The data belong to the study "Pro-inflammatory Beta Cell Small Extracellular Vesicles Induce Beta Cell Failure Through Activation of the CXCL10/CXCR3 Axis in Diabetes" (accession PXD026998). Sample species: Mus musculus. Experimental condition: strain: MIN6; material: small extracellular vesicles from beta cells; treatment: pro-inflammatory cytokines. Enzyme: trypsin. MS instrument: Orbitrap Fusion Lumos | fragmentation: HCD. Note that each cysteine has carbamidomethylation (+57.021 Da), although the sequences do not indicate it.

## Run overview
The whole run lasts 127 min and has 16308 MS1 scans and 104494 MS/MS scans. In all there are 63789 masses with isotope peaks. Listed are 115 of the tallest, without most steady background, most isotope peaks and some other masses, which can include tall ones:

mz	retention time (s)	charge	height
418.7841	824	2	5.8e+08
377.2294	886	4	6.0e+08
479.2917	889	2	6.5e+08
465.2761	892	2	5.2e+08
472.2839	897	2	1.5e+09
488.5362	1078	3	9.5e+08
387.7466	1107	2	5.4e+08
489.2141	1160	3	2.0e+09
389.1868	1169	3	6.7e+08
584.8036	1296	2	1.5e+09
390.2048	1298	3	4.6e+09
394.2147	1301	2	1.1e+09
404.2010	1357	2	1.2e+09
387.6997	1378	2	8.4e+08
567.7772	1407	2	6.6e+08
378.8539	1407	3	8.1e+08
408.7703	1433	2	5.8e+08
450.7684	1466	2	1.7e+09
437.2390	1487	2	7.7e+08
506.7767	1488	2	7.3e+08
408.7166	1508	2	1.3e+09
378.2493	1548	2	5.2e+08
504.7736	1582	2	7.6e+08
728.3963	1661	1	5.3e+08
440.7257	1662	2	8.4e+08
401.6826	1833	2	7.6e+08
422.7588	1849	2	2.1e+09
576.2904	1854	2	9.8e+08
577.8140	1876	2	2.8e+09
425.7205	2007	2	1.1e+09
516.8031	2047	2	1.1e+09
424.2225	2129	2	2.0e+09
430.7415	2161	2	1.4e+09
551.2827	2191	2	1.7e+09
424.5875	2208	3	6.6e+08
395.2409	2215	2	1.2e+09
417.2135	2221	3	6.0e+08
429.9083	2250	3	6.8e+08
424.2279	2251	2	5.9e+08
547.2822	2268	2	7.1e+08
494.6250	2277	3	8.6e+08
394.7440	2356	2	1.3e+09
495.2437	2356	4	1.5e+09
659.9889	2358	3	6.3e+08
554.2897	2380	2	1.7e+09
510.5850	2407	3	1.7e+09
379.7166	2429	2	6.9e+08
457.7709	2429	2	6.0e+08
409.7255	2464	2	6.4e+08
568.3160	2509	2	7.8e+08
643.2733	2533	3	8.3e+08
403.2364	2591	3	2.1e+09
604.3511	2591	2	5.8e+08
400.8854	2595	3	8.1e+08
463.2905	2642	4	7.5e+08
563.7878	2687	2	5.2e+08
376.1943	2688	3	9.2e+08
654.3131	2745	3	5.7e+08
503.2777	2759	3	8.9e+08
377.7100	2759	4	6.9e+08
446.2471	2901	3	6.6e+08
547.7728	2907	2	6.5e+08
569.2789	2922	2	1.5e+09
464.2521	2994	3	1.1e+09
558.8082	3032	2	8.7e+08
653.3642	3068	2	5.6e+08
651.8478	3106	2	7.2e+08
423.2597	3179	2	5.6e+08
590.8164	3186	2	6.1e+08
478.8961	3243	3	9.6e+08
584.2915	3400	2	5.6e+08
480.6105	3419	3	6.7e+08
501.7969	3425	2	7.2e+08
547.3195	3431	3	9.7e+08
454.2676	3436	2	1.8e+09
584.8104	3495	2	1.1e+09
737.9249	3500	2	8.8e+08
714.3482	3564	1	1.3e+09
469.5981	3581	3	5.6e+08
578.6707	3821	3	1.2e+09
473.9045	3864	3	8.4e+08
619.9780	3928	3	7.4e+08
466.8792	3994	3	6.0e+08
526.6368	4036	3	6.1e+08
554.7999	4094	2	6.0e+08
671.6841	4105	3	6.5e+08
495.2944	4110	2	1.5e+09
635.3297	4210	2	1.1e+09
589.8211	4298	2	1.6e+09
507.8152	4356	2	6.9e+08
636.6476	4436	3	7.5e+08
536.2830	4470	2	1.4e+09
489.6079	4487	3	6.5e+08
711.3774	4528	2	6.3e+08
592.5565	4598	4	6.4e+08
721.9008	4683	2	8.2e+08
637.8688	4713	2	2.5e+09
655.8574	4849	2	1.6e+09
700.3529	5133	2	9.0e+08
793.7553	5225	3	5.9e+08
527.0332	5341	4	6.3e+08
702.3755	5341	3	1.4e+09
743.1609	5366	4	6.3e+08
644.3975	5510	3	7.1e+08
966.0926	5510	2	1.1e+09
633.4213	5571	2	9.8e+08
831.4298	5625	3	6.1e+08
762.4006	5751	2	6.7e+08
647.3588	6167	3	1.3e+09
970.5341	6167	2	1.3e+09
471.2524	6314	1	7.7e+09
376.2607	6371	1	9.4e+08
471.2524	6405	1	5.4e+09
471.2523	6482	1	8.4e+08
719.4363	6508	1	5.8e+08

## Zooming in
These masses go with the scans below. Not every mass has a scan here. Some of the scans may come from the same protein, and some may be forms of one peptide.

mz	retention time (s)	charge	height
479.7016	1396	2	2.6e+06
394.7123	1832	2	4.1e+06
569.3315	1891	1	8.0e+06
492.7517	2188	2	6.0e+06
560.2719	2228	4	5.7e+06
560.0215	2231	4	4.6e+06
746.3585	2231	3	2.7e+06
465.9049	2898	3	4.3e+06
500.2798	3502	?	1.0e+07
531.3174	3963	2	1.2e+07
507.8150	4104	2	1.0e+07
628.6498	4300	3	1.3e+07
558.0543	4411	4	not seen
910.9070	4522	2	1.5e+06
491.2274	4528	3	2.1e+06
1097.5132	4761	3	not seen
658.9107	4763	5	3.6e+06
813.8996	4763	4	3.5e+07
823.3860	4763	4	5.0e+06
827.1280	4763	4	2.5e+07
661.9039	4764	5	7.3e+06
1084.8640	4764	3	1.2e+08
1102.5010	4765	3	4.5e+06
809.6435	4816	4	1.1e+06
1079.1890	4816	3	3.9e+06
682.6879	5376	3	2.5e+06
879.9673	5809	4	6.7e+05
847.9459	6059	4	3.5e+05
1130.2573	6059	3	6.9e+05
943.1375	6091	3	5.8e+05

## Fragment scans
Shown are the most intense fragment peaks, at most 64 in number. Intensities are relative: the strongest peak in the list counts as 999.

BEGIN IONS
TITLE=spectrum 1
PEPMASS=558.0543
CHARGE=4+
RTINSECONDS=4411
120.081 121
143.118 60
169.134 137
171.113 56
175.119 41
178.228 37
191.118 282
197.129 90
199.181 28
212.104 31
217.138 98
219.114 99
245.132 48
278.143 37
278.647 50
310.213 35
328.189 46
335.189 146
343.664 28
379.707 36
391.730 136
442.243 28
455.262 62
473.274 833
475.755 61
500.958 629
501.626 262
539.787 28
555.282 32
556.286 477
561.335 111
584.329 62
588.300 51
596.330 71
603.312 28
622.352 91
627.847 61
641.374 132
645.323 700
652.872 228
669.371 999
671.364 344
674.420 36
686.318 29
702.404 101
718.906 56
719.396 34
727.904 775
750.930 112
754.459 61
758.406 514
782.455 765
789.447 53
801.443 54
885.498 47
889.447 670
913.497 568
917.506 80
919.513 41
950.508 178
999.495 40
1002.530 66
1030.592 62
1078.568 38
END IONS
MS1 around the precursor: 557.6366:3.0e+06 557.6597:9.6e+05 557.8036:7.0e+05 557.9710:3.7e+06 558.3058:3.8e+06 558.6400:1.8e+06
First choice: unidentified

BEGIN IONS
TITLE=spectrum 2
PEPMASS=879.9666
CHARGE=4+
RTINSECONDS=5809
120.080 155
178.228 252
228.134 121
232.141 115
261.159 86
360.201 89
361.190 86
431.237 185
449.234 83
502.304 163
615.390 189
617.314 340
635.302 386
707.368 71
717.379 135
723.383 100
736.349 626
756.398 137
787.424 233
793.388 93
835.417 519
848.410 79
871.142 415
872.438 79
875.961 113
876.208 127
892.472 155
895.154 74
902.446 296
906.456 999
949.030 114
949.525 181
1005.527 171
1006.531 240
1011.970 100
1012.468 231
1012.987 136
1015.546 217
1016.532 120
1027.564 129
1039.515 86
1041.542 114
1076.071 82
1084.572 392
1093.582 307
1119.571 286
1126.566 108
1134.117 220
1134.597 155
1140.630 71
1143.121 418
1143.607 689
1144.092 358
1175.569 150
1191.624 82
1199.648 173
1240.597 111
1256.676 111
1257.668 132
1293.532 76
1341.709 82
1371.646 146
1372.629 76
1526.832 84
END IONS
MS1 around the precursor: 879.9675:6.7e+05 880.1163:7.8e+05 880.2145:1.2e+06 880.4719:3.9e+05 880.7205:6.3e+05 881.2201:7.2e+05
First choice: KGNIQLTNSAISDALKEIDSSVLNVAVTGETGSGK
Est. probability: 0.90
Labelled peaks: int. NI 228.13, y5 449.23, y7 635.30, b14 2+ 707.37, y8 736.35, y9 835.42, b25 3+ 871.14, b17 2+ 892.47, y10 906.46, b18 2+ 949.03, b18 2+ isotope 949.53, y11 1005.53, b19 2+ 1006.53, b10 1027.56, b20-NH3 2+ 1041.54, b21-H2O 2+ 1084.57, b21 2+ 1093.58, y12 1119.57, b22-H2O 2+ 1134.12, b22-NH3 2+ 1134.60, b11 1140.63, b22 2+ 1143.12, b23 2+ 1199.65, b24 2+ 1256.68, b26 2+ 1341.71, b15 1526.83
Likely co-fragmented peptide: LFLGALPGEATSASFCLDGLWAQGR (3+), giving y2 232.14, b2 261.16, y3 360.20, y4 431.24, b5 502.30, b6 615.39, y5 617.31, y7 787.42, y8 902.45, y10 1175.57

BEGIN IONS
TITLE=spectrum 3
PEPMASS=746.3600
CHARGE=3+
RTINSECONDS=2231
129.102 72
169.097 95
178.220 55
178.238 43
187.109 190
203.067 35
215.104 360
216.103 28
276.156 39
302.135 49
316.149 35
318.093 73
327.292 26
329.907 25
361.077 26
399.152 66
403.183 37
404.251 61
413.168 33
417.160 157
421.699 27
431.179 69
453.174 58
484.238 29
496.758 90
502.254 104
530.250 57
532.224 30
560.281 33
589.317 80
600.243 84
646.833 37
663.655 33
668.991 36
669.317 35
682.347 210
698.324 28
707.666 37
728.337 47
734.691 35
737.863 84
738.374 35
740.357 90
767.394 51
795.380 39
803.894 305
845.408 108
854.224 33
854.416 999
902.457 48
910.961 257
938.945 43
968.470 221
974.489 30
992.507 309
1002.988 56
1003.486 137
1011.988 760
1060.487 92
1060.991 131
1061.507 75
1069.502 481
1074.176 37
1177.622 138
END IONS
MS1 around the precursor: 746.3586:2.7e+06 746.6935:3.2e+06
First choice: VDSDITNEADGKPQTFDKEK
Est. probability: 0.99
Labelled peaks: y1-H2O 129.10, a2 187.11, int. DS 203.07, b2 215.10, y2 276.16, b3 302.14, int. SDI 316.15, int. DSD 318.09, b4-H2O 399.15, y3 404.25, b4 417.16, int. DSDI 431.18, y8 2+ 496.76, y4-NH3 502.25, b5 530.25, y10 2+ 589.32, y11 2+ 646.83, y12 2+ 682.35, y13-H2O 2+ 737.86, precursor-H2O 3+ 740.36, y6 767.39, y14-NH3 2+ 795.38, y14 2+ 803.89, y15-H2O 2+ 845.41, y15 2+ 854.42, y16 2+ 910.96, y17 2+ 968.47, y8-H2O 974.49, y8 992.51, y18-H2O 2+ 1002.99, y18 2+ 1011.99, y19-H2O 2+ 1060.49, y19-NH3 2+ 1060.99, y19 2+ 1069.50, y10 1177.62

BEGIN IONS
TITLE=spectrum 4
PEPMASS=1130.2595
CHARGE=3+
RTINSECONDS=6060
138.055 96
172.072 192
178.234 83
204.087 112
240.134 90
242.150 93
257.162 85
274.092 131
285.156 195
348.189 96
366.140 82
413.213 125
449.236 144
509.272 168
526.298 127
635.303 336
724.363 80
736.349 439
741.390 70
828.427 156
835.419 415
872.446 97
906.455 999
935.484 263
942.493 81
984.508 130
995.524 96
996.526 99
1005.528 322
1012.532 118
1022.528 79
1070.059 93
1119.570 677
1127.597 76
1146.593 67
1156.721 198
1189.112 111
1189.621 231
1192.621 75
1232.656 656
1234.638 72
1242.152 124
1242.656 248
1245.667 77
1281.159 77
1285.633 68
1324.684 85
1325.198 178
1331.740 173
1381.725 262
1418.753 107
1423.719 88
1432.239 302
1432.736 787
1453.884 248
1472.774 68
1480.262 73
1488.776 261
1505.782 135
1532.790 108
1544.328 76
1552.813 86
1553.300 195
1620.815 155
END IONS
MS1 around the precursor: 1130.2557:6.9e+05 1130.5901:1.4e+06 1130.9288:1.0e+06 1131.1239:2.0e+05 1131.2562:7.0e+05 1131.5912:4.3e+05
Against scan 2, this peptide measures about 128.08 Da lighter. The peaks in common include that scan's y5, y7, y8, y9, y10, y11 and y12. Moved by the same mass, divided by the ion's charge: scan 2's b11 to 1012.53 (b10 here), b19 2+ to 942.49 (b18 2+ here), b24 2+ to 1192.62 (b23 2+ here).
First choice: GNIQLTNSAISDALKEIDSSVLNVAVTGETGSGK
Est. probability: 0.99
Labelled peaks: b2 172.07, int. IQ 242.15, a3 257.16, b3 285.16, y4 348.19, b4 413.21, y5 449.24, b5-NH3 509.27, b5 526.30, y7 635.30, b7-NH3 724.36, y8 736.35, b7 741.39, b8 828.43, y9 835.42, y10 906.46, b18 2+ 942.49, b10-NH3 995.52, b10-NH3 isotope 996.53, y11 1005.53, b10 1012.53, b21-H2O 2+ 1070.06, y12 1119.57, y24 2+ 1189.11, y24 2+ isotope 1189.62, b23 2+ 1192.62, y13 1232.66, b24 2+ 1242.15, b24 2+ isotope 1242.66, y25 2+ 1245.67, y26 2+ 1281.16, b13 1285.63, y27 2+ 1324.68, y14 1331.74, y28 2+ 1381.73, y15 1418.75, y29-NH3 2+ 1423.72, y29 2+ 1432.24, y29 2+ isotope 1432.74, y30-NH3 2+ 1480.26, y30 2+ 1488.78, y16 1505.78, y31 2+ 1552.81, y17 1620.82

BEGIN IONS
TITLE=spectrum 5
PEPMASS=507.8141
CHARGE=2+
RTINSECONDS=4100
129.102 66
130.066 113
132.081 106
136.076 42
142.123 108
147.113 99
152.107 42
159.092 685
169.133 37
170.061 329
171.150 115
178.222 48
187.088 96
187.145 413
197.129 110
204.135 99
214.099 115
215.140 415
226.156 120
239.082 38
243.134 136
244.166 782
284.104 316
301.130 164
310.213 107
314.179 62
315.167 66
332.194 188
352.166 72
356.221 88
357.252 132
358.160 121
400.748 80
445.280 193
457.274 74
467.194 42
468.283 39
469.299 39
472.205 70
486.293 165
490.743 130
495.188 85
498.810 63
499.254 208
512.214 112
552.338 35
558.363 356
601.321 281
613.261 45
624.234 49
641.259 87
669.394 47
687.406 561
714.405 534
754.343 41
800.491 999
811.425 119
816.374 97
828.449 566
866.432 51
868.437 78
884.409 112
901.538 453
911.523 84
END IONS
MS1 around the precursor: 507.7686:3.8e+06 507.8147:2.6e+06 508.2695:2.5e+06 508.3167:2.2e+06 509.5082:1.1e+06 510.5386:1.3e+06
First choice: LTLELIQGK
Est. probability: 0.99
Labelled peaks: y1-H2O 129.10, y1 147.11, a2 187.15, b2-H2O 197.13, y2 204.14, b2 215.14, b3-H2O 310.21, y3-NH3 315.17, y3 332.19, int. LEL 356.22, y7 2+ 400.75, y4 445.28, precursor-H2O 2+ 498.81, b5-H2O 552.34, y5 558.36, y6-H2O 669.39, y6 687.41, y7 800.49, y8 901.54
Likely co-fragmented peptide: WNLDELPK (2+), giving y2 244.17, b2 301.13, y3 357.25, y4 486.29, y5 601.32, y6 714.41, y7 828.45

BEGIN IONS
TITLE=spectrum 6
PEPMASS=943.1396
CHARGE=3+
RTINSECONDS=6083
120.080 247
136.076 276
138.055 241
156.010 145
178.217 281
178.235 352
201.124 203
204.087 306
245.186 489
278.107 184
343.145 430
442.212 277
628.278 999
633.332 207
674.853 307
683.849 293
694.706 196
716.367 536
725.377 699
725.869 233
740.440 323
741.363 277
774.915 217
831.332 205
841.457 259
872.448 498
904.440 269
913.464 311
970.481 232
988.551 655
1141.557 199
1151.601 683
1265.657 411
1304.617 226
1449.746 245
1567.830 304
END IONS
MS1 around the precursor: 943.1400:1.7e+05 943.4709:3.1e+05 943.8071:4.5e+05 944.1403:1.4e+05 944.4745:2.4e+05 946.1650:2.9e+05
First choice: ILRDIETFYNTTVEEMPMNVADLI
Est. probability: 0.90
Labelled peaks: Imm-F 120.08, Imm-Y 136.08, int. TV 201.12, y2 245.19, int. PMN 343.15, int. PMNV 442.21, int. PMNVAD 628.28, b10 2+ 633.33, b11-H2O 2+ 674.85, b11 2+ 683.85, b12-H2O 2+ 725.38, b12-NH3 2+ 725.87, b6 740.44, b13-H2O 2+ 774.92, y8 872.45, b15-NH3 2+ 904.44, b8 988.55, b9 1151.60, b10 1265.66, b12-H2O 1449.75

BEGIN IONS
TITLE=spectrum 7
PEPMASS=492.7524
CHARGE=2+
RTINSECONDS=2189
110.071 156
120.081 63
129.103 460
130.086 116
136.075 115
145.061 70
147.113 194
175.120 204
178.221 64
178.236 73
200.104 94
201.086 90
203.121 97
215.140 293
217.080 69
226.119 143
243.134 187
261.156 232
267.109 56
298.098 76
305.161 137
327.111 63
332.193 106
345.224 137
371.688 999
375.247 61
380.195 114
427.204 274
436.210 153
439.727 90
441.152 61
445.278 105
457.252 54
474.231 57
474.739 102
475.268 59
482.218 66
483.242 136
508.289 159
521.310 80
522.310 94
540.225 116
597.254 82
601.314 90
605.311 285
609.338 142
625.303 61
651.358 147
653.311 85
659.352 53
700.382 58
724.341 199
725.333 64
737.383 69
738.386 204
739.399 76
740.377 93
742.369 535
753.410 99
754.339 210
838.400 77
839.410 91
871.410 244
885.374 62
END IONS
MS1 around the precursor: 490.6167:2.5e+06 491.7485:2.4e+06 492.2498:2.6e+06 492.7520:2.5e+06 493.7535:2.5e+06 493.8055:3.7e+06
First choice: IEHCLANK
Est. probability: 0.99
Labelled peaks: Imm-H 110.07, y1-H2O 129.10, y1-NH3 130.09, y1 147.11, a2 215.14, b2 243.13, y2 261.16, int. EH 267.11, int. HC 298.10, y3 332.19, y6 2+ 371.69, b3 380.20, y7-H2O 2+ 427.20, y7 2+ 436.21, y4 445.28, int. HCLA 482.22, b4 540.23, y5 605.31, b5 653.31, b6 724.34, y6 742.37, y7 871.41

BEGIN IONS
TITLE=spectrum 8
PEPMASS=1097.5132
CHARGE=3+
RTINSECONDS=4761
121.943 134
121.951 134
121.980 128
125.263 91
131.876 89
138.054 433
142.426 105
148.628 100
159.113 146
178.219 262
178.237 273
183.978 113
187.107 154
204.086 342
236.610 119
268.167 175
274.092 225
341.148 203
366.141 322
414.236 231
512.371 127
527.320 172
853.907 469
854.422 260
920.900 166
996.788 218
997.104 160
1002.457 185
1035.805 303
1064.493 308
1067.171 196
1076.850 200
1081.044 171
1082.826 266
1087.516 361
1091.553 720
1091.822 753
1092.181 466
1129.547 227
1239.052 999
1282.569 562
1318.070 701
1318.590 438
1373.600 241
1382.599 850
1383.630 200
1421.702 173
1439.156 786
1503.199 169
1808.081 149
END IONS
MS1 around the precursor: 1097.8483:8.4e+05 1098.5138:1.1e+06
First choice: VSVQLEASPAFLAVPEKEQETYCICGNGR + a calcium ion in place of two protons (+37.947 Da) (site open)
Est. probability: 0.40
Competing matches: something else, 0.60
Labelled peaks: a2 159.11, b2 187.11, b3-H2O 268.17, b4 414.24, b5 527.32, y26 3+ 1002.46, y28 3+ 1064.49, b20-NH3 2+ 1087.52, precursor-NH3 3+ 1091.82, y21 2+ 1239.05, y22 2+ 1282.57, y23 2+ 1318.07, y24-H2O 2+ 1373.60, y24 2+ 1382.60, y25 2+ 1439.16, y26 2+ 1503.20

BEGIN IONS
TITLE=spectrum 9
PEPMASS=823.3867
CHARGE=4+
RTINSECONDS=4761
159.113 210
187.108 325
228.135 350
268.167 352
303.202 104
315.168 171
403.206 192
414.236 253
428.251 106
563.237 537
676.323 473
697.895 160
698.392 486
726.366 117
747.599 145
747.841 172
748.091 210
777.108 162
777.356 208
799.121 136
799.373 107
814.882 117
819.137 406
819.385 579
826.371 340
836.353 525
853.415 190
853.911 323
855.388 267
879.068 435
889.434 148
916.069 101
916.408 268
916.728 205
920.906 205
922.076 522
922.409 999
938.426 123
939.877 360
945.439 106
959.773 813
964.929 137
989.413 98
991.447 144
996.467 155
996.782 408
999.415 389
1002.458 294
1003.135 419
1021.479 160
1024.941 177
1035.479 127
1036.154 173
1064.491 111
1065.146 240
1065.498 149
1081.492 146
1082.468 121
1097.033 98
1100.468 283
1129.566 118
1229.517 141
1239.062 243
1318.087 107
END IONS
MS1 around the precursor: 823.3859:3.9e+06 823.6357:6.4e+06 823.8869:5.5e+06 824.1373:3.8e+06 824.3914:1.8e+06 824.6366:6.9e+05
First choice: VSVQLEASPAFLAVPEKEQETYCICGNGR with a calcium ion in place of two protons (+37.947 Da) (unlocalised)
Est. probability: 0.90
Labelled peaks: a2 159.11, b2 187.11, int. VQ 228.14, b3-H2O 268.17, int. SVQ 315.17, y4 403.21, b4 414.24, int. SVQL 428.25, y5 563.24, y6 676.32, precursor-NH3 4+ 819.14, precursor-NH3 4+ isotope 819.39, y21 3+ 826.37, y7 836.35, y22 3+ 855.39, y23 3+ 879.07, y24 3+ 922.08, y24 3+ isotope 922.41, y15 2+ 939.88, y25 3+ 959.77, y16 2+ 989.41, y8 999.42, y26 3+ 1002.46, y17 2+ 1024.94, y27 3+ 1035.48, y28 3+ 1064.49, y9 1100.47, y10 1229.52, y21 2+ 1239.06, y23 2+ 1318.09

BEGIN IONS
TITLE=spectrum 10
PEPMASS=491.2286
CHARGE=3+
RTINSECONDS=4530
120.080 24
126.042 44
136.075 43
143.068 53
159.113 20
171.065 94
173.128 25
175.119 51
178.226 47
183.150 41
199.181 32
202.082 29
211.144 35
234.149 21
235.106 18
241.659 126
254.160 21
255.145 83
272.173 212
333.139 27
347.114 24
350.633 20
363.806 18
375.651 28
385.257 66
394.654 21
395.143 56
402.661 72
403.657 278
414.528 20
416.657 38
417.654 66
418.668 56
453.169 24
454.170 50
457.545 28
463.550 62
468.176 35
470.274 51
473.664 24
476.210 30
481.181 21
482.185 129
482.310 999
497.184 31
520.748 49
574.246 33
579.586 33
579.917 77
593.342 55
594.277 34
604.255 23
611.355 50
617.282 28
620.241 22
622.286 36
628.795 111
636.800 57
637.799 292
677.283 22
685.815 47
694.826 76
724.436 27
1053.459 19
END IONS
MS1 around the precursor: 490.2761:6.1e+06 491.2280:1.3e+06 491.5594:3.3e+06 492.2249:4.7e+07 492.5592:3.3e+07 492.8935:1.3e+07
First choice: EDEEDELEPIPR selected as M+1
Est. probability: 0.45
Competing matches: EDEEDELEIPPR selected as M+1, 0.30; something else, 0.25
These differ by one swap of neighbours.
Labelled peaks (best match): y1 175.12, y4 2+ 241.66, y2-H2O 254.16, y2-NH3 255.15, y2 272.17, y3 385.26, y4 482.31, y5-H2O 593.34, y5 611.36, y6 724.44

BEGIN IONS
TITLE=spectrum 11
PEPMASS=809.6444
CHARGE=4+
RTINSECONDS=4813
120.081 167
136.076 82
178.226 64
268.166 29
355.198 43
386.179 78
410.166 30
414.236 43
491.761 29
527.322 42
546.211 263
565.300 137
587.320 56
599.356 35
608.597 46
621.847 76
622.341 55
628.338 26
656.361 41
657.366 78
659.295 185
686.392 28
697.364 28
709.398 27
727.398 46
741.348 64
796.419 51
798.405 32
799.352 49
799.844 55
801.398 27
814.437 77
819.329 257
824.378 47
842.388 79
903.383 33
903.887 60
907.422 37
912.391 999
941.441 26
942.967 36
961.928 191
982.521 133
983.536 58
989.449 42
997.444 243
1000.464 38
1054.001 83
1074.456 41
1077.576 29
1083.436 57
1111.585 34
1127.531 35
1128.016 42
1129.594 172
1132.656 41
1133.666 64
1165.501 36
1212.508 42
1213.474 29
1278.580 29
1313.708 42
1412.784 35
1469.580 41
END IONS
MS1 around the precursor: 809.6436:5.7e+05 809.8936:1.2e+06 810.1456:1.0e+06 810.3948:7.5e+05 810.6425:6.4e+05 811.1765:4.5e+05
Against scan 9, this peptide measures about 54.97 Da lighter. Shared peaks include scan 9's b4. Shifted by that mass, divided by the ion's charge: that scan's y15 2+ to 912.39, y16 2+ to 961.93, y17 2+ to 997.44, y25 3+ to 941.44.
First choice: VSVQLEASPAFLAVPEKEQETYCICGN[-17.0265]GR
Est. probability: 0.70
Competing matches: something else, 0.30
Labelled peaks: Imm-F 120.08, Imm-Y 136.08, b3-H2O 268.17, int. PEK 355.20, y4 386.18, y7 2+ 410.17, b4 414.24, b5 527.32, y5 546.21, int. PAFLAV 599.36, y15 3+ 608.60, b6 656.36, y6 659.30, b7-H2O 709.40, b7 727.40, int. PEKEQE 741.35, b8-H2O 796.42, y13 2+ 799.35, b8 814.44, y7 819.33, y15-H2O 2+ 903.38, y15-NH3 2+ 903.89, y15 2+ 912.39, y25 3+ 941.44, y16 2+ 961.93, b10 982.52, y17 2+ 997.44, y18 2+ 1054.00, y9 1083.44, b11-H2O 1111.59, y19 2+ 1127.53, b11 1129.59, b13 1313.71, b14 1412.78, y12 1469.58

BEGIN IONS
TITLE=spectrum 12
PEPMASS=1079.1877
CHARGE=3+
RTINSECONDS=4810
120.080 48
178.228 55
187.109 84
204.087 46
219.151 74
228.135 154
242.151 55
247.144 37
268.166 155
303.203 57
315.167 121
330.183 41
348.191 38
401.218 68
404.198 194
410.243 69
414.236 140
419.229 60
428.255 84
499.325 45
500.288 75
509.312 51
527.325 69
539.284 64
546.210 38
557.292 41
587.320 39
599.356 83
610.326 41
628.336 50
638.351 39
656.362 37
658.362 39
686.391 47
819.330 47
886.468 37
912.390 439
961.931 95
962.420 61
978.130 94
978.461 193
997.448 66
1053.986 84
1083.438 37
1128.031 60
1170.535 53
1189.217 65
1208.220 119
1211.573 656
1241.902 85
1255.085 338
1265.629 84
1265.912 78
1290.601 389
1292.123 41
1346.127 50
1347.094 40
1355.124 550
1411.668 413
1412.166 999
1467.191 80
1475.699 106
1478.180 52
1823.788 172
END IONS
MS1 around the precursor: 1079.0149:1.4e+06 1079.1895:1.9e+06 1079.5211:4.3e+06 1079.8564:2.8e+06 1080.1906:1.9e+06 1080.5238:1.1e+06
Relative to scan 9, the neutral mass is about 54.98 Da lighter. Recurring here: scan 9's b2 and b4. Shifted by that mass, divided by the ion's charge: that scan's y15 2+ to 912.39, y16 2+ to 961.93, y17 2+ to 997.45, y21 2+ to 1211.57, y23 2+ to 1290.60.
First choice: VSVQLEASPAFLAVPEKEQETYCICGN[-17.0265]GR
Est. probability: 0.70
Competing matches: something else, 0.30
Labelled peaks: Imm-F 120.08, b2 187.11, int. VQ 228.14, int. QL 242.15, b3-H2O 268.17, int. SVQ 315.17, b4 414.24, int. SVQL 428.26, a5 499.33, int. PAFLA 500.29, b5-H2O 509.31, b5 527.33, y5 546.21, int. PAFLAV 599.36, b6-H2O 638.35, b6 656.36, y7 819.33, y15 2+ 912.39, y16 2+ 961.93, y17 2+ 997.45, y18 2+ 1053.99, y9 1083.44, y21 2+ 1211.57, y22 2+ 1255.09, y23 2+ 1290.60, y24-H2O 2+ 1346.13, y24 2+ 1355.12, y25 2+ 1411.67, y25 2+ isotope 1412.17, y26-NH3 2+ 1467.19, y26 2+ 1475.70, y15 1823.79

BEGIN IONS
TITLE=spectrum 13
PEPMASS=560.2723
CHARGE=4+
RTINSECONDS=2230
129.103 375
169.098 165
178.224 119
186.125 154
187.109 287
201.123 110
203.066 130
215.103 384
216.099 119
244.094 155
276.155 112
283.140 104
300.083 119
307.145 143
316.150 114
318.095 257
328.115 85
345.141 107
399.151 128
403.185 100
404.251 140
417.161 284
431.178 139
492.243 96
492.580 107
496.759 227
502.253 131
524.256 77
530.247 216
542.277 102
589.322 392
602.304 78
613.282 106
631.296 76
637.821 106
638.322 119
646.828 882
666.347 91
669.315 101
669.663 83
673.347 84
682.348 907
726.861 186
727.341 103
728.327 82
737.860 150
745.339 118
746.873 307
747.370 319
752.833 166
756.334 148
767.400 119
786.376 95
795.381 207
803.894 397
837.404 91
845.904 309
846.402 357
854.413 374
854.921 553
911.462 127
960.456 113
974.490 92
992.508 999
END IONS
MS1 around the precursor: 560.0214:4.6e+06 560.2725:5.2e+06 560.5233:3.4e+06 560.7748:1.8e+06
First choice: VDSDITNEADGKPQTFDKEK selected as M+1
Est. probability: 0.99
Labelled peaks: y1-H2O 129.10, int. GK 186.13, a2 187.11, int. DS 203.07, b2 215.10, int. TN 216.10, int. NE 244.09, y2 276.16, int. DSD-H2O 300.08, int. SDI 316.15, int. DSD 318.10, int. TNE 345.14, b4-H2O 399.15, y3 404.25, b4 417.16, int. DSDI 431.18, y8 2+ 496.76, y4-NH3 502.25, b5 530.25, y10 2+ 589.32, b6-H2O 613.28, b6 631.30, y11-H2O 2+ 637.82, y11-NH3 2+ 638.32, y11 2+ 646.83, y5 666.35, y12-H2O 2+ 673.35, y12 2+ 682.35, y13-H2O 2+ 737.86, b7 745.34, y13 2+ 746.87, y13 2+ isotope 747.37, y6 767.40, b15 2+ 786.38, y14-NH3 2+ 795.38, y14 2+ 803.89, y15-NH3 2+ 845.90, y15-NH3 2+ isotope 846.40, y15 2+ 854.41, y15 2+ isotope 854.92, y8-H2O 974.49, y8 992.51

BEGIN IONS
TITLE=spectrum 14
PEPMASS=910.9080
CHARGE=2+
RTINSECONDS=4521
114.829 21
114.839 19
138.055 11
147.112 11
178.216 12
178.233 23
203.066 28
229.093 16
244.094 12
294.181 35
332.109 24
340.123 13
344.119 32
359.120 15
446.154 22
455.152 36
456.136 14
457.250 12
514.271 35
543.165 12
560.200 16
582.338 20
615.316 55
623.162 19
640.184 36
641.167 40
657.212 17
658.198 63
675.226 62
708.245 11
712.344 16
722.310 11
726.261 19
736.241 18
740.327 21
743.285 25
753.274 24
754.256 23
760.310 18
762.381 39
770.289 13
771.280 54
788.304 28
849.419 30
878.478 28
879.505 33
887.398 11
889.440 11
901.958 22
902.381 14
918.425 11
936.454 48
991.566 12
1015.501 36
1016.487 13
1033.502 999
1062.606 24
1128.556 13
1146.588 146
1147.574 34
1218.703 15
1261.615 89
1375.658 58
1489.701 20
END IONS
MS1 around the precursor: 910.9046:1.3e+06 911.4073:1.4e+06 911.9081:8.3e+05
First choice: SDENNDLPSSFTGYFK
Est. probability: 0.99
Labelled peaks: y1 147.11, b2 203.07, int. NN 229.09, int. EN 244.09, y2 294.18, b3 332.11, int. NND 344.12, int. DEN 359.12, b4 446.15, y3 457.25, y4 514.27, b5-NH3 543.17, b5 560.20, y5 615.32, b6-H2O 657.21, b6-NH3 658.20, b6 675.23, a7 760.31, y6 762.38, b7-H2O 770.29, b7-NH3 771.28, b7 788.30, y7 849.42, precursor-NH3 2+ 902.38, y8-H2O 918.43, y8 936.45, y9-H2O 1015.50, y9-NH3 1016.49, y9 1033.50, y10-H2O 1128.56, y10 1146.59, y11 1261.62, y12 1375.66, y13 1489.70

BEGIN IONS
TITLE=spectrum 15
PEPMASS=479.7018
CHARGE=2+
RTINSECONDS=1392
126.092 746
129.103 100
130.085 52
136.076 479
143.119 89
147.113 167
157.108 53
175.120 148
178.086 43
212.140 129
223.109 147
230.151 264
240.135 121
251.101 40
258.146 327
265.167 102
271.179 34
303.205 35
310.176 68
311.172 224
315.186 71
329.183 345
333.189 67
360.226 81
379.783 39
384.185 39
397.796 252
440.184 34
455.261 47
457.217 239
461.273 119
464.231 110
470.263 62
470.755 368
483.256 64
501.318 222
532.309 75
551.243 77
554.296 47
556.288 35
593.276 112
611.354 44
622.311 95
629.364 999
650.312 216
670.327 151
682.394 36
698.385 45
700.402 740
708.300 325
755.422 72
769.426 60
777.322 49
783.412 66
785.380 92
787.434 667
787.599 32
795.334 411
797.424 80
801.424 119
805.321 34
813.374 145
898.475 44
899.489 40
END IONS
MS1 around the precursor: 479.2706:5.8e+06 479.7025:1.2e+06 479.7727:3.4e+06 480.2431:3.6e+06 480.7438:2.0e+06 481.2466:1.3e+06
First choice: YSDEMGTR
Est. probability: 0.99
Labelled peaks: Imm-Y 136.08, y1-H2O 157.11, y1 175.12, a2 223.11, b2 251.10, y3 333.19, y4 464.23, y5 593.28, y6 708.30, y7-H2O 777.32, y7 795.33

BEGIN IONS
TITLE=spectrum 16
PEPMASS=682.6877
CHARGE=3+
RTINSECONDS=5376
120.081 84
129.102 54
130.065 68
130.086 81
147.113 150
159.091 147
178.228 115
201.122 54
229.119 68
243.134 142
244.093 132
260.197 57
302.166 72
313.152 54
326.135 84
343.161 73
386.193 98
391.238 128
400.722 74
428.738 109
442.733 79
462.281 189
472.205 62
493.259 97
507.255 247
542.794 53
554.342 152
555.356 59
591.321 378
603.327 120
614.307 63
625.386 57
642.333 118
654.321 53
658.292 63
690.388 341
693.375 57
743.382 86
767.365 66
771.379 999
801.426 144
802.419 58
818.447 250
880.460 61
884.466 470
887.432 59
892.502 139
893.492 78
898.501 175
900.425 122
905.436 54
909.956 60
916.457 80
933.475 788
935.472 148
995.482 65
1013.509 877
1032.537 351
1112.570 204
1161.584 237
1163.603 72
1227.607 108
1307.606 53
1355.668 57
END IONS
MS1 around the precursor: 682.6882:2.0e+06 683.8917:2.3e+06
First choice: LARDWEIEVDQVEAMIK selected as M+1
Est. probability: 0.99
Labelled peaks: y1-H2O 129.10, y1-NH3 130.09, y1 147.11, Imm-W 159.09, int. EV-CO 201.12, int. EV 229.12, int. EI 243.13, int. DQ 244.09, y2 260.20, int. VDQ 343.16, b6 2+ 386.19, y3 391.24, y7-H2O 2+ 400.72, b7 2+ 442.73, y4 462.28, int. EVDQ 472.21, b8 2+ 507.26, y5 591.32, b10 2+ 614.31, b5 642.33, y6 690.39, a6 743.38, b6 771.38, y7-NH3 801.43, y7 818.45, b7 884.47, y8-NH3 916.46, y8 933.48, b8-H2O 995.48, b8 1013.51, y9 1032.54, b9 1112.57, y10 1161.58, b10 1227.61, b11 1355.67

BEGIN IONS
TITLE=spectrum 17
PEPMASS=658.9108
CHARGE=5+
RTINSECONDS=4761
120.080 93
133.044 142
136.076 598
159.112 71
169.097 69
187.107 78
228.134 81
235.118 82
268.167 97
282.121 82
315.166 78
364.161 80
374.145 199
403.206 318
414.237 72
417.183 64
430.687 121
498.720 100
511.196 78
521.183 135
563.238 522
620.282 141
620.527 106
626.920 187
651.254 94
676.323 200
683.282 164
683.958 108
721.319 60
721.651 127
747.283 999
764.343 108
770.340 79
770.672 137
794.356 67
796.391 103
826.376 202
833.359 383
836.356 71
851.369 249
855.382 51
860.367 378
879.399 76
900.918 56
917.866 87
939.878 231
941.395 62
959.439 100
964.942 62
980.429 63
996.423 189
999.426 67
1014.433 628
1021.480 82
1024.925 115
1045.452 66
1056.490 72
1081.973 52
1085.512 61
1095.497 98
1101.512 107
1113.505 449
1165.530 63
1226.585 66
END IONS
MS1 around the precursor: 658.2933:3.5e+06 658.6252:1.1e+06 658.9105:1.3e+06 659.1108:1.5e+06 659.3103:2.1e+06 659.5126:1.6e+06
First choice: VSVQLEASPAFLAVPEKEQETYCICGNGR with a calcium ion in place of two protons (+37.947 Da); the site is not settled
Est. probability: 0.40
Competing matches: something else, 0.60
Labelled peaks: Imm-F 120.08, Imm-C(cam) 133.04, Imm-Y 136.08, a2 159.11, b2-H2O 169.10, b2 187.11, b3-H2O 268.17, y5 2+ 282.12, int. SVQ 315.17, y4 403.21, b4 414.24, y5 563.24, y15 3+ 626.92, y6 676.32, y18 3+ 721.32, y18 3+ isotope 721.65, y19 3+ 770.34, y19 3+ isotope 770.67, y21 3+ 826.38, y7 836.36, y22 3+ 855.38, y15 2+ 939.88, y8 999.43, y17 2+ 1024.93

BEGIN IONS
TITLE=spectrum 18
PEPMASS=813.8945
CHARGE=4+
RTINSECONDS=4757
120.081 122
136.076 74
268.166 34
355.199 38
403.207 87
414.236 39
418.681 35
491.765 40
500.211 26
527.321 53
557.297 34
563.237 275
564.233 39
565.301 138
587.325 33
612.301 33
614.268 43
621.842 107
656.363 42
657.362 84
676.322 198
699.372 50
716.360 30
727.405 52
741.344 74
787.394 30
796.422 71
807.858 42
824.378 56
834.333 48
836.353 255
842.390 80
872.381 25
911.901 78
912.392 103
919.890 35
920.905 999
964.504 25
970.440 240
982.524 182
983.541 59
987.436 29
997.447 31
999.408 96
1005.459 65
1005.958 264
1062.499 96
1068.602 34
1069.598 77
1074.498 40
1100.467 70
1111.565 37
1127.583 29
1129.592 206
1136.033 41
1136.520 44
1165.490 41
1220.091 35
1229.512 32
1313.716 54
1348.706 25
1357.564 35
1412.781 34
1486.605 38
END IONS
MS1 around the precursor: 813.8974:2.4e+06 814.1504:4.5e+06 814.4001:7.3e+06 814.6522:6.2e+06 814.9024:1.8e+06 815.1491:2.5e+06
Against scan 9, this peptide measures about 37.97 Da lighter. Shared peaks include that scan's b4, y4, y5, y6, y7, y9 and y10. Shifted by that mass, divided by the ion's charge: that scan's y15 2+ to 920.91, y16 2+ to 970.44, y17 2+ to 1005.96, y21 2+ to 1220.09.
First choice: VSVQLEASPAFLAVPEKEQETYCICGNGR
Est. probability: 0.90
Labelled peaks: Imm-F 120.08, Imm-Y 136.08, b3-H2O 268.17, int. PEK 355.20, y4 403.21, b4 414.24, y7 2+ 418.68, y8 2+ 500.21, b5 527.32, y5 563.24, int. PEKEQ 612.30, y15 3+ 614.27, b6 656.36, y6 676.32, b7 727.41, int. PEKEQE 741.34, b8-H2O 796.42, y13 2+ 807.86, y7 836.35, y14 2+ 872.38, y15-H2O 2+ 911.90, y15-NH3 2+ 912.39, y15 2+ 920.91, y16 2+ 970.44, b10 982.52, y17-NH3 2+ 997.45, y17 2+ 1005.96, y18 2+ 1062.50, y9 1100.47, b21 2+ 1127.58, b11 1129.59, y19 2+ 1136.03, y21 2+ 1220.09, y10 1229.51, b13 1313.72, y11 1357.56, b14 1412.78, y12 1486.61

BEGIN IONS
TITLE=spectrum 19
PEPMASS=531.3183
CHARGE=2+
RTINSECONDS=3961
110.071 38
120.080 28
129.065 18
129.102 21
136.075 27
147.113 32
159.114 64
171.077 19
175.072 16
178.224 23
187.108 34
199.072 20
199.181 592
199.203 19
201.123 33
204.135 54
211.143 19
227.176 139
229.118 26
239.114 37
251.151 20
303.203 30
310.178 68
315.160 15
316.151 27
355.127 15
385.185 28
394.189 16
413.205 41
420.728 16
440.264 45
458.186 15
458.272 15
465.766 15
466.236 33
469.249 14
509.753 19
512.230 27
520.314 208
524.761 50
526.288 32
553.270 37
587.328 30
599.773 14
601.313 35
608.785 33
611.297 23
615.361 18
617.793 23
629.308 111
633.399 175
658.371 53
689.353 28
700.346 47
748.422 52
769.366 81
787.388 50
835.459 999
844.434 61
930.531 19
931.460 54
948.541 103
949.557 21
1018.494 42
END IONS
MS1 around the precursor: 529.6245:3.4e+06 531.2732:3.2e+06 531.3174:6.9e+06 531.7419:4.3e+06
First choice: LISDLPIYK
Est. probability: 0.75
Competing matches: LISDLPLYK, 0.20
I/L variants: identical fragment masses.
Labelled peaks (best match): y1-H2O 129.10, Imm-Y 136.08, y1 147.11, a2 199.18, int. IS 201.12, int. LP 211.14, b2 227.18, int. DL 229.12, y2 310.18, int. ISD 316.15, int. SDLP 413.21, y8-H2O 2+ 465.77, y4 520.31, y5 633.40, y6 748.42, y7 835.46, y8-H2O 930.53, y8 948.54

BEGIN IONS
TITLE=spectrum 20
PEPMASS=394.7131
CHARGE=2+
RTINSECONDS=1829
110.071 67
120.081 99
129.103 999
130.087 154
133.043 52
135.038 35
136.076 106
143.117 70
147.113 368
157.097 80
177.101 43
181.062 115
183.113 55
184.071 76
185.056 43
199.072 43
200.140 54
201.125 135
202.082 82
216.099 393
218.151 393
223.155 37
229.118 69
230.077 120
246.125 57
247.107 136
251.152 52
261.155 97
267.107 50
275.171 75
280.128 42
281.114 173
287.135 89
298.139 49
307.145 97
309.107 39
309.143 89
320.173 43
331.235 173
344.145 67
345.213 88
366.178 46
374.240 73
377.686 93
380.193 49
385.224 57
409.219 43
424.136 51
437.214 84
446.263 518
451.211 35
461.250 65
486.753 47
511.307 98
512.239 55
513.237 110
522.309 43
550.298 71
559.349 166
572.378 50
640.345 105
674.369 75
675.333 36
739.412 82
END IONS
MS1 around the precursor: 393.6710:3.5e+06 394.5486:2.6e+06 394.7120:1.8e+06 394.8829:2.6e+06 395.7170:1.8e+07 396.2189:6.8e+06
First choice: NDIDIAK
Est. probability: 0.75
Competing matches: NDIDLAK, 0.20
I/L variants: identical fragment masses.
Labelled peaks (best match): y1-H2O 129.10, y1-NH3 130.09, y1 147.11, y2-H2O 200.14, y2-NH3 201.13, a2 202.08, y2 218.15, b2 230.08, y3 331.24, int. DID 344.15, y4 446.26, y5 559.35, y6 674.37

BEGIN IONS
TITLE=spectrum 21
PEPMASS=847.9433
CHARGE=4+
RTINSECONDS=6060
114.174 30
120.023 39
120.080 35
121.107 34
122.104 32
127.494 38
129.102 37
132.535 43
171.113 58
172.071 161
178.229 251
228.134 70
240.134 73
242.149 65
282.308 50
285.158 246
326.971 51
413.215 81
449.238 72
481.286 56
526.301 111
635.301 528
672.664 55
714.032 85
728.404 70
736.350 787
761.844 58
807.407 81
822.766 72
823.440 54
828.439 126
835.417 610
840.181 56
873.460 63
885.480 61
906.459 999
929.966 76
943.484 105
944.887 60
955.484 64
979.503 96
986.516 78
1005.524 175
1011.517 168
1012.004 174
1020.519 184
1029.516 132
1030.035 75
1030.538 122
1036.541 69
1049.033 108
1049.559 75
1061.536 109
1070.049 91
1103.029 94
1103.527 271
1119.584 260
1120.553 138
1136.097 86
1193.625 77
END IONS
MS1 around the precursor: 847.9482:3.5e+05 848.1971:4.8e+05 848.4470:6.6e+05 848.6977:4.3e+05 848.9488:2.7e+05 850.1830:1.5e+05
The same neutral mass as scan 4, at another charge and at about the same time. Recurring here: scan 4's b5, y5, y7, y8, y9, y10, y11 and y12.
First choice: GNIQLTNSAISDALKEIDSSVLNVAVTGETGSGK
Est. probability: 0.90
Labelled peaks: y1-H2O 129.10, int. VA 171.11, b2 172.07, int. NI 228.13, int. IQ 242.15, b3 285.16, b4 413.22, y5 449.24, b5 526.30, y7 635.30, y8 736.35, b16 2+ 828.44, y9 835.42, y10 906.46, y11 1005.52, b20-H2O 2+ 1020.52, b20 2+ 1029.52, b21-H2O 2+ 1070.05, y12 1119.58

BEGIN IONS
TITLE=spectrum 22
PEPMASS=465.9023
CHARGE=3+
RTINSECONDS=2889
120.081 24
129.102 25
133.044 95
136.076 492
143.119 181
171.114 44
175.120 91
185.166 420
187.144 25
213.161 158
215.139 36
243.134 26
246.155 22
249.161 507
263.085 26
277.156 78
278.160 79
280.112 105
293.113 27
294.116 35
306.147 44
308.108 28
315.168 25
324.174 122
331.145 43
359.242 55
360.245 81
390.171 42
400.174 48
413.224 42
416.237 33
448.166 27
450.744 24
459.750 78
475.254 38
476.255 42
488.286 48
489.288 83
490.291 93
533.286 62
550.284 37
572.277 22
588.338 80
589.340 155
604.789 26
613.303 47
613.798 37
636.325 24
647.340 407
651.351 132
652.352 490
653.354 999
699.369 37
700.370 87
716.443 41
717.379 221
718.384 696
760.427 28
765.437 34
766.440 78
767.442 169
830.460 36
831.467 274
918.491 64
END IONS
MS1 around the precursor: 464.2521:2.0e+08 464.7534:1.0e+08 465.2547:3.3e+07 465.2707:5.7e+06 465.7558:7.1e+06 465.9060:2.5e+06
First choice: GLCFGTIPHTHR
Est. probability: 0.90
Labelled peaks: Imm-F 120.08, Imm-C(cam) 133.04, a2 143.12, b2 171.11, y1 175.12, y5-H2O 2+ 315.17, y5 2+ 324.17, b3 331.15, y3 413.22, y8-H2O 2+ 450.74, y8 2+ 459.75, y9 2+ 533.29, y4 550.28, y10-NH3 2+ 604.79, y10 2+ 613.30, y5 647.34, y6 760.43, y8 918.49

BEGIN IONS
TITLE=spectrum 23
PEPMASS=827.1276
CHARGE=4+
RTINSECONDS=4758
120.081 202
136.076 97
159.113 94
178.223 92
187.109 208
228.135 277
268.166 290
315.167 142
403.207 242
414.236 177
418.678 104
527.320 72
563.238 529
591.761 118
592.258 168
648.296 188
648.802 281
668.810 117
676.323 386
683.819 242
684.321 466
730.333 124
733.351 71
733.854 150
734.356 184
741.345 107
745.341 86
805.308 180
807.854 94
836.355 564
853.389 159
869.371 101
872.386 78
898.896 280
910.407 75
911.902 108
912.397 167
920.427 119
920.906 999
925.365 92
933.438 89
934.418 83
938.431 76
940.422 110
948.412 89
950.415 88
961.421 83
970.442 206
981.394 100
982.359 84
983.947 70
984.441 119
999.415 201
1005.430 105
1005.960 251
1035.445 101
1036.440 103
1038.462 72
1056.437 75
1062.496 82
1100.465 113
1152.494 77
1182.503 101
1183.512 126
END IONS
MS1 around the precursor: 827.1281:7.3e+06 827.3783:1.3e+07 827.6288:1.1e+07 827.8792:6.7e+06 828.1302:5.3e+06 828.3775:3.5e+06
Against scan 18, the neutral mass is about 52.93 Da heavier. Recurring here: scan 18's y7 2+, y9, y13 2+, y14 2+, y15 2+, y16 2+, y17 2+ and y18 2+. Moved by the same mass: that scan's b10 to 1035.45, b11 to 1182.50.
First choice: VSVQLEASPAFLAVPEKEQETYCICGNGR and an iron(III) ion in place of three protons (+52.911 Da), position not fixed by the fragments
Est. probability: 0.90
Labelled peaks: Imm-F 120.08, Imm-Y 136.08, a2 159.11, b2 187.11, int. VQ 228.14, b3-H2O 268.17, int. SVQ 315.17, y4 403.21, b4 414.24, y7 2+ 418.68, b5 527.32, y5 563.24, y6 676.32, int. PEKEQE 741.35, y13 2+ 807.85, y7 836.36, y14 2+ 872.39, y15-H2O 2+ 911.90, y15-NH3 2+ 912.40, y15 2+ 920.91, y16 2+ 970.44, y8 999.42, y17 2+ 1005.96, b10 1035.45, b10 isotope 1036.44, y18 2+ 1062.50, y9 1100.47, b11 1182.50, b11 isotope 1183.51

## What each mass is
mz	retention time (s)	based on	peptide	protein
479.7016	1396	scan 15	YSDEMGTR	D17H6S56E-5
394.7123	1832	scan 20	NDIDIAK (I or L uncertain)	Iigp1
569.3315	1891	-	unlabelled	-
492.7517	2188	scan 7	IEHCLANK	-
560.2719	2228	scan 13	VDSDITNEADGKPQTFDKEK selected as M+1	Iigp1
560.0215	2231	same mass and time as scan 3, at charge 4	VDSDITNEADGKPQTFDKEK	Iigp1
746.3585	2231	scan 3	VDSDITNEADGKPQTFDKEK	Iigp1
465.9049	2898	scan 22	GLCFGTIPHTHR	D17H6S56E-5
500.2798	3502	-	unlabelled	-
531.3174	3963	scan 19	LISDLPIYK (I or L uncertain)	Iigp1
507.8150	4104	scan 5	LTLELIQGK	D17H6S56E-5
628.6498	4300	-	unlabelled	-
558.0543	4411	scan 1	unlabelled	-
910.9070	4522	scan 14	SDENNDLPSSFTGYFK	Iigp1
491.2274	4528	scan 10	EDEEDELEPIPR selected as M+1 (only a guess)	-
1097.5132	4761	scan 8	VSVQLEASPAFLAVPEKEQETYCICGNGR, carrying a calcium ion in place of two protons (+37.947 Da) at an undetermined site (only a guess)	-
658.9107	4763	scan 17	VSVQLEASPAFLAVPEKEQETYCICGNGR with a calcium ion in place of two protons (+37.947 Da) (unlocalised) (only a guess)	-
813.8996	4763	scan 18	VSVQLEASPAFLAVPEKEQETYCICGNGR	-
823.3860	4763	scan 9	VSVQLEASPAFLAVPEKEQETYCICGNGR + a calcium ion in place of two protons (+37.947 Da) (site open)	-
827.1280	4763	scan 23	VSVQLEASPAFLAVPEKEQETYCICGNGR, carrying an iron(III) ion in place of three protons (+52.911 Da) at an undetermined site	-
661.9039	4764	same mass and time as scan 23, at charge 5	VSVQLEASPAFLAVPEKEQETYCICGNGR + an iron(III) ion in place of three protons (+52.911 Da) (site open)	-
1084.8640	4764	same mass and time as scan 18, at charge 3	VSVQLEASPAFLAVPEKEQETYCICGNGR	-
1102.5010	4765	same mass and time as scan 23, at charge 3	VSVQLEASPAFLAVPEKEQETYCICGNGR plus an iron(III) ion in place of three protons (+52.911 Da), site not determined	-
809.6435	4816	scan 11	VSVQLEASPAFLAVPEKEQETYCICGN[-17.0265]GR (uncertain)	-
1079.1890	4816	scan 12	VSVQLEASPAFLAVPEKEQETYCICGN[-17.0265]GR (uncertain)	-
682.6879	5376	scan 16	LARDWEIEVDQVEAMIK selected as M+1	Iigp1
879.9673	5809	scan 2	KGNIQLTNSAISDALKEIDSSVLNVAVTGETGSGK	Iigp1
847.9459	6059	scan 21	GNIQLTNSAISDALKEIDSSVLNVAVTGETGSGK	Iigp1
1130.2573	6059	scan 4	GNIQLTNSAISDALKEIDSSVLNVAVTGETGSGK	Iigp1
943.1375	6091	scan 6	ILRDIETFYNTTVEEMPMNVADLI	Eif4a2

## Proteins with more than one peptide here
- Scans 2, 3, 4, 13, 14, 16, 19, 20 and 21: 7 peptides of Interferon-inducible GTPase 1 (Iigp1, Q9QZ85). These scans cover residues 10-25, 48-82, 163-169, 185-204, 247-255 and 330-346 of its 413 residues.
- Scans 5, 15 and 22: 3 peptides of DNA segment, Chr 17, human D6S56E 5 (D17H6S56E-5, A0ABJ3HKP8). These scans cover residues 372-392 and 450-457 of its 621 residues.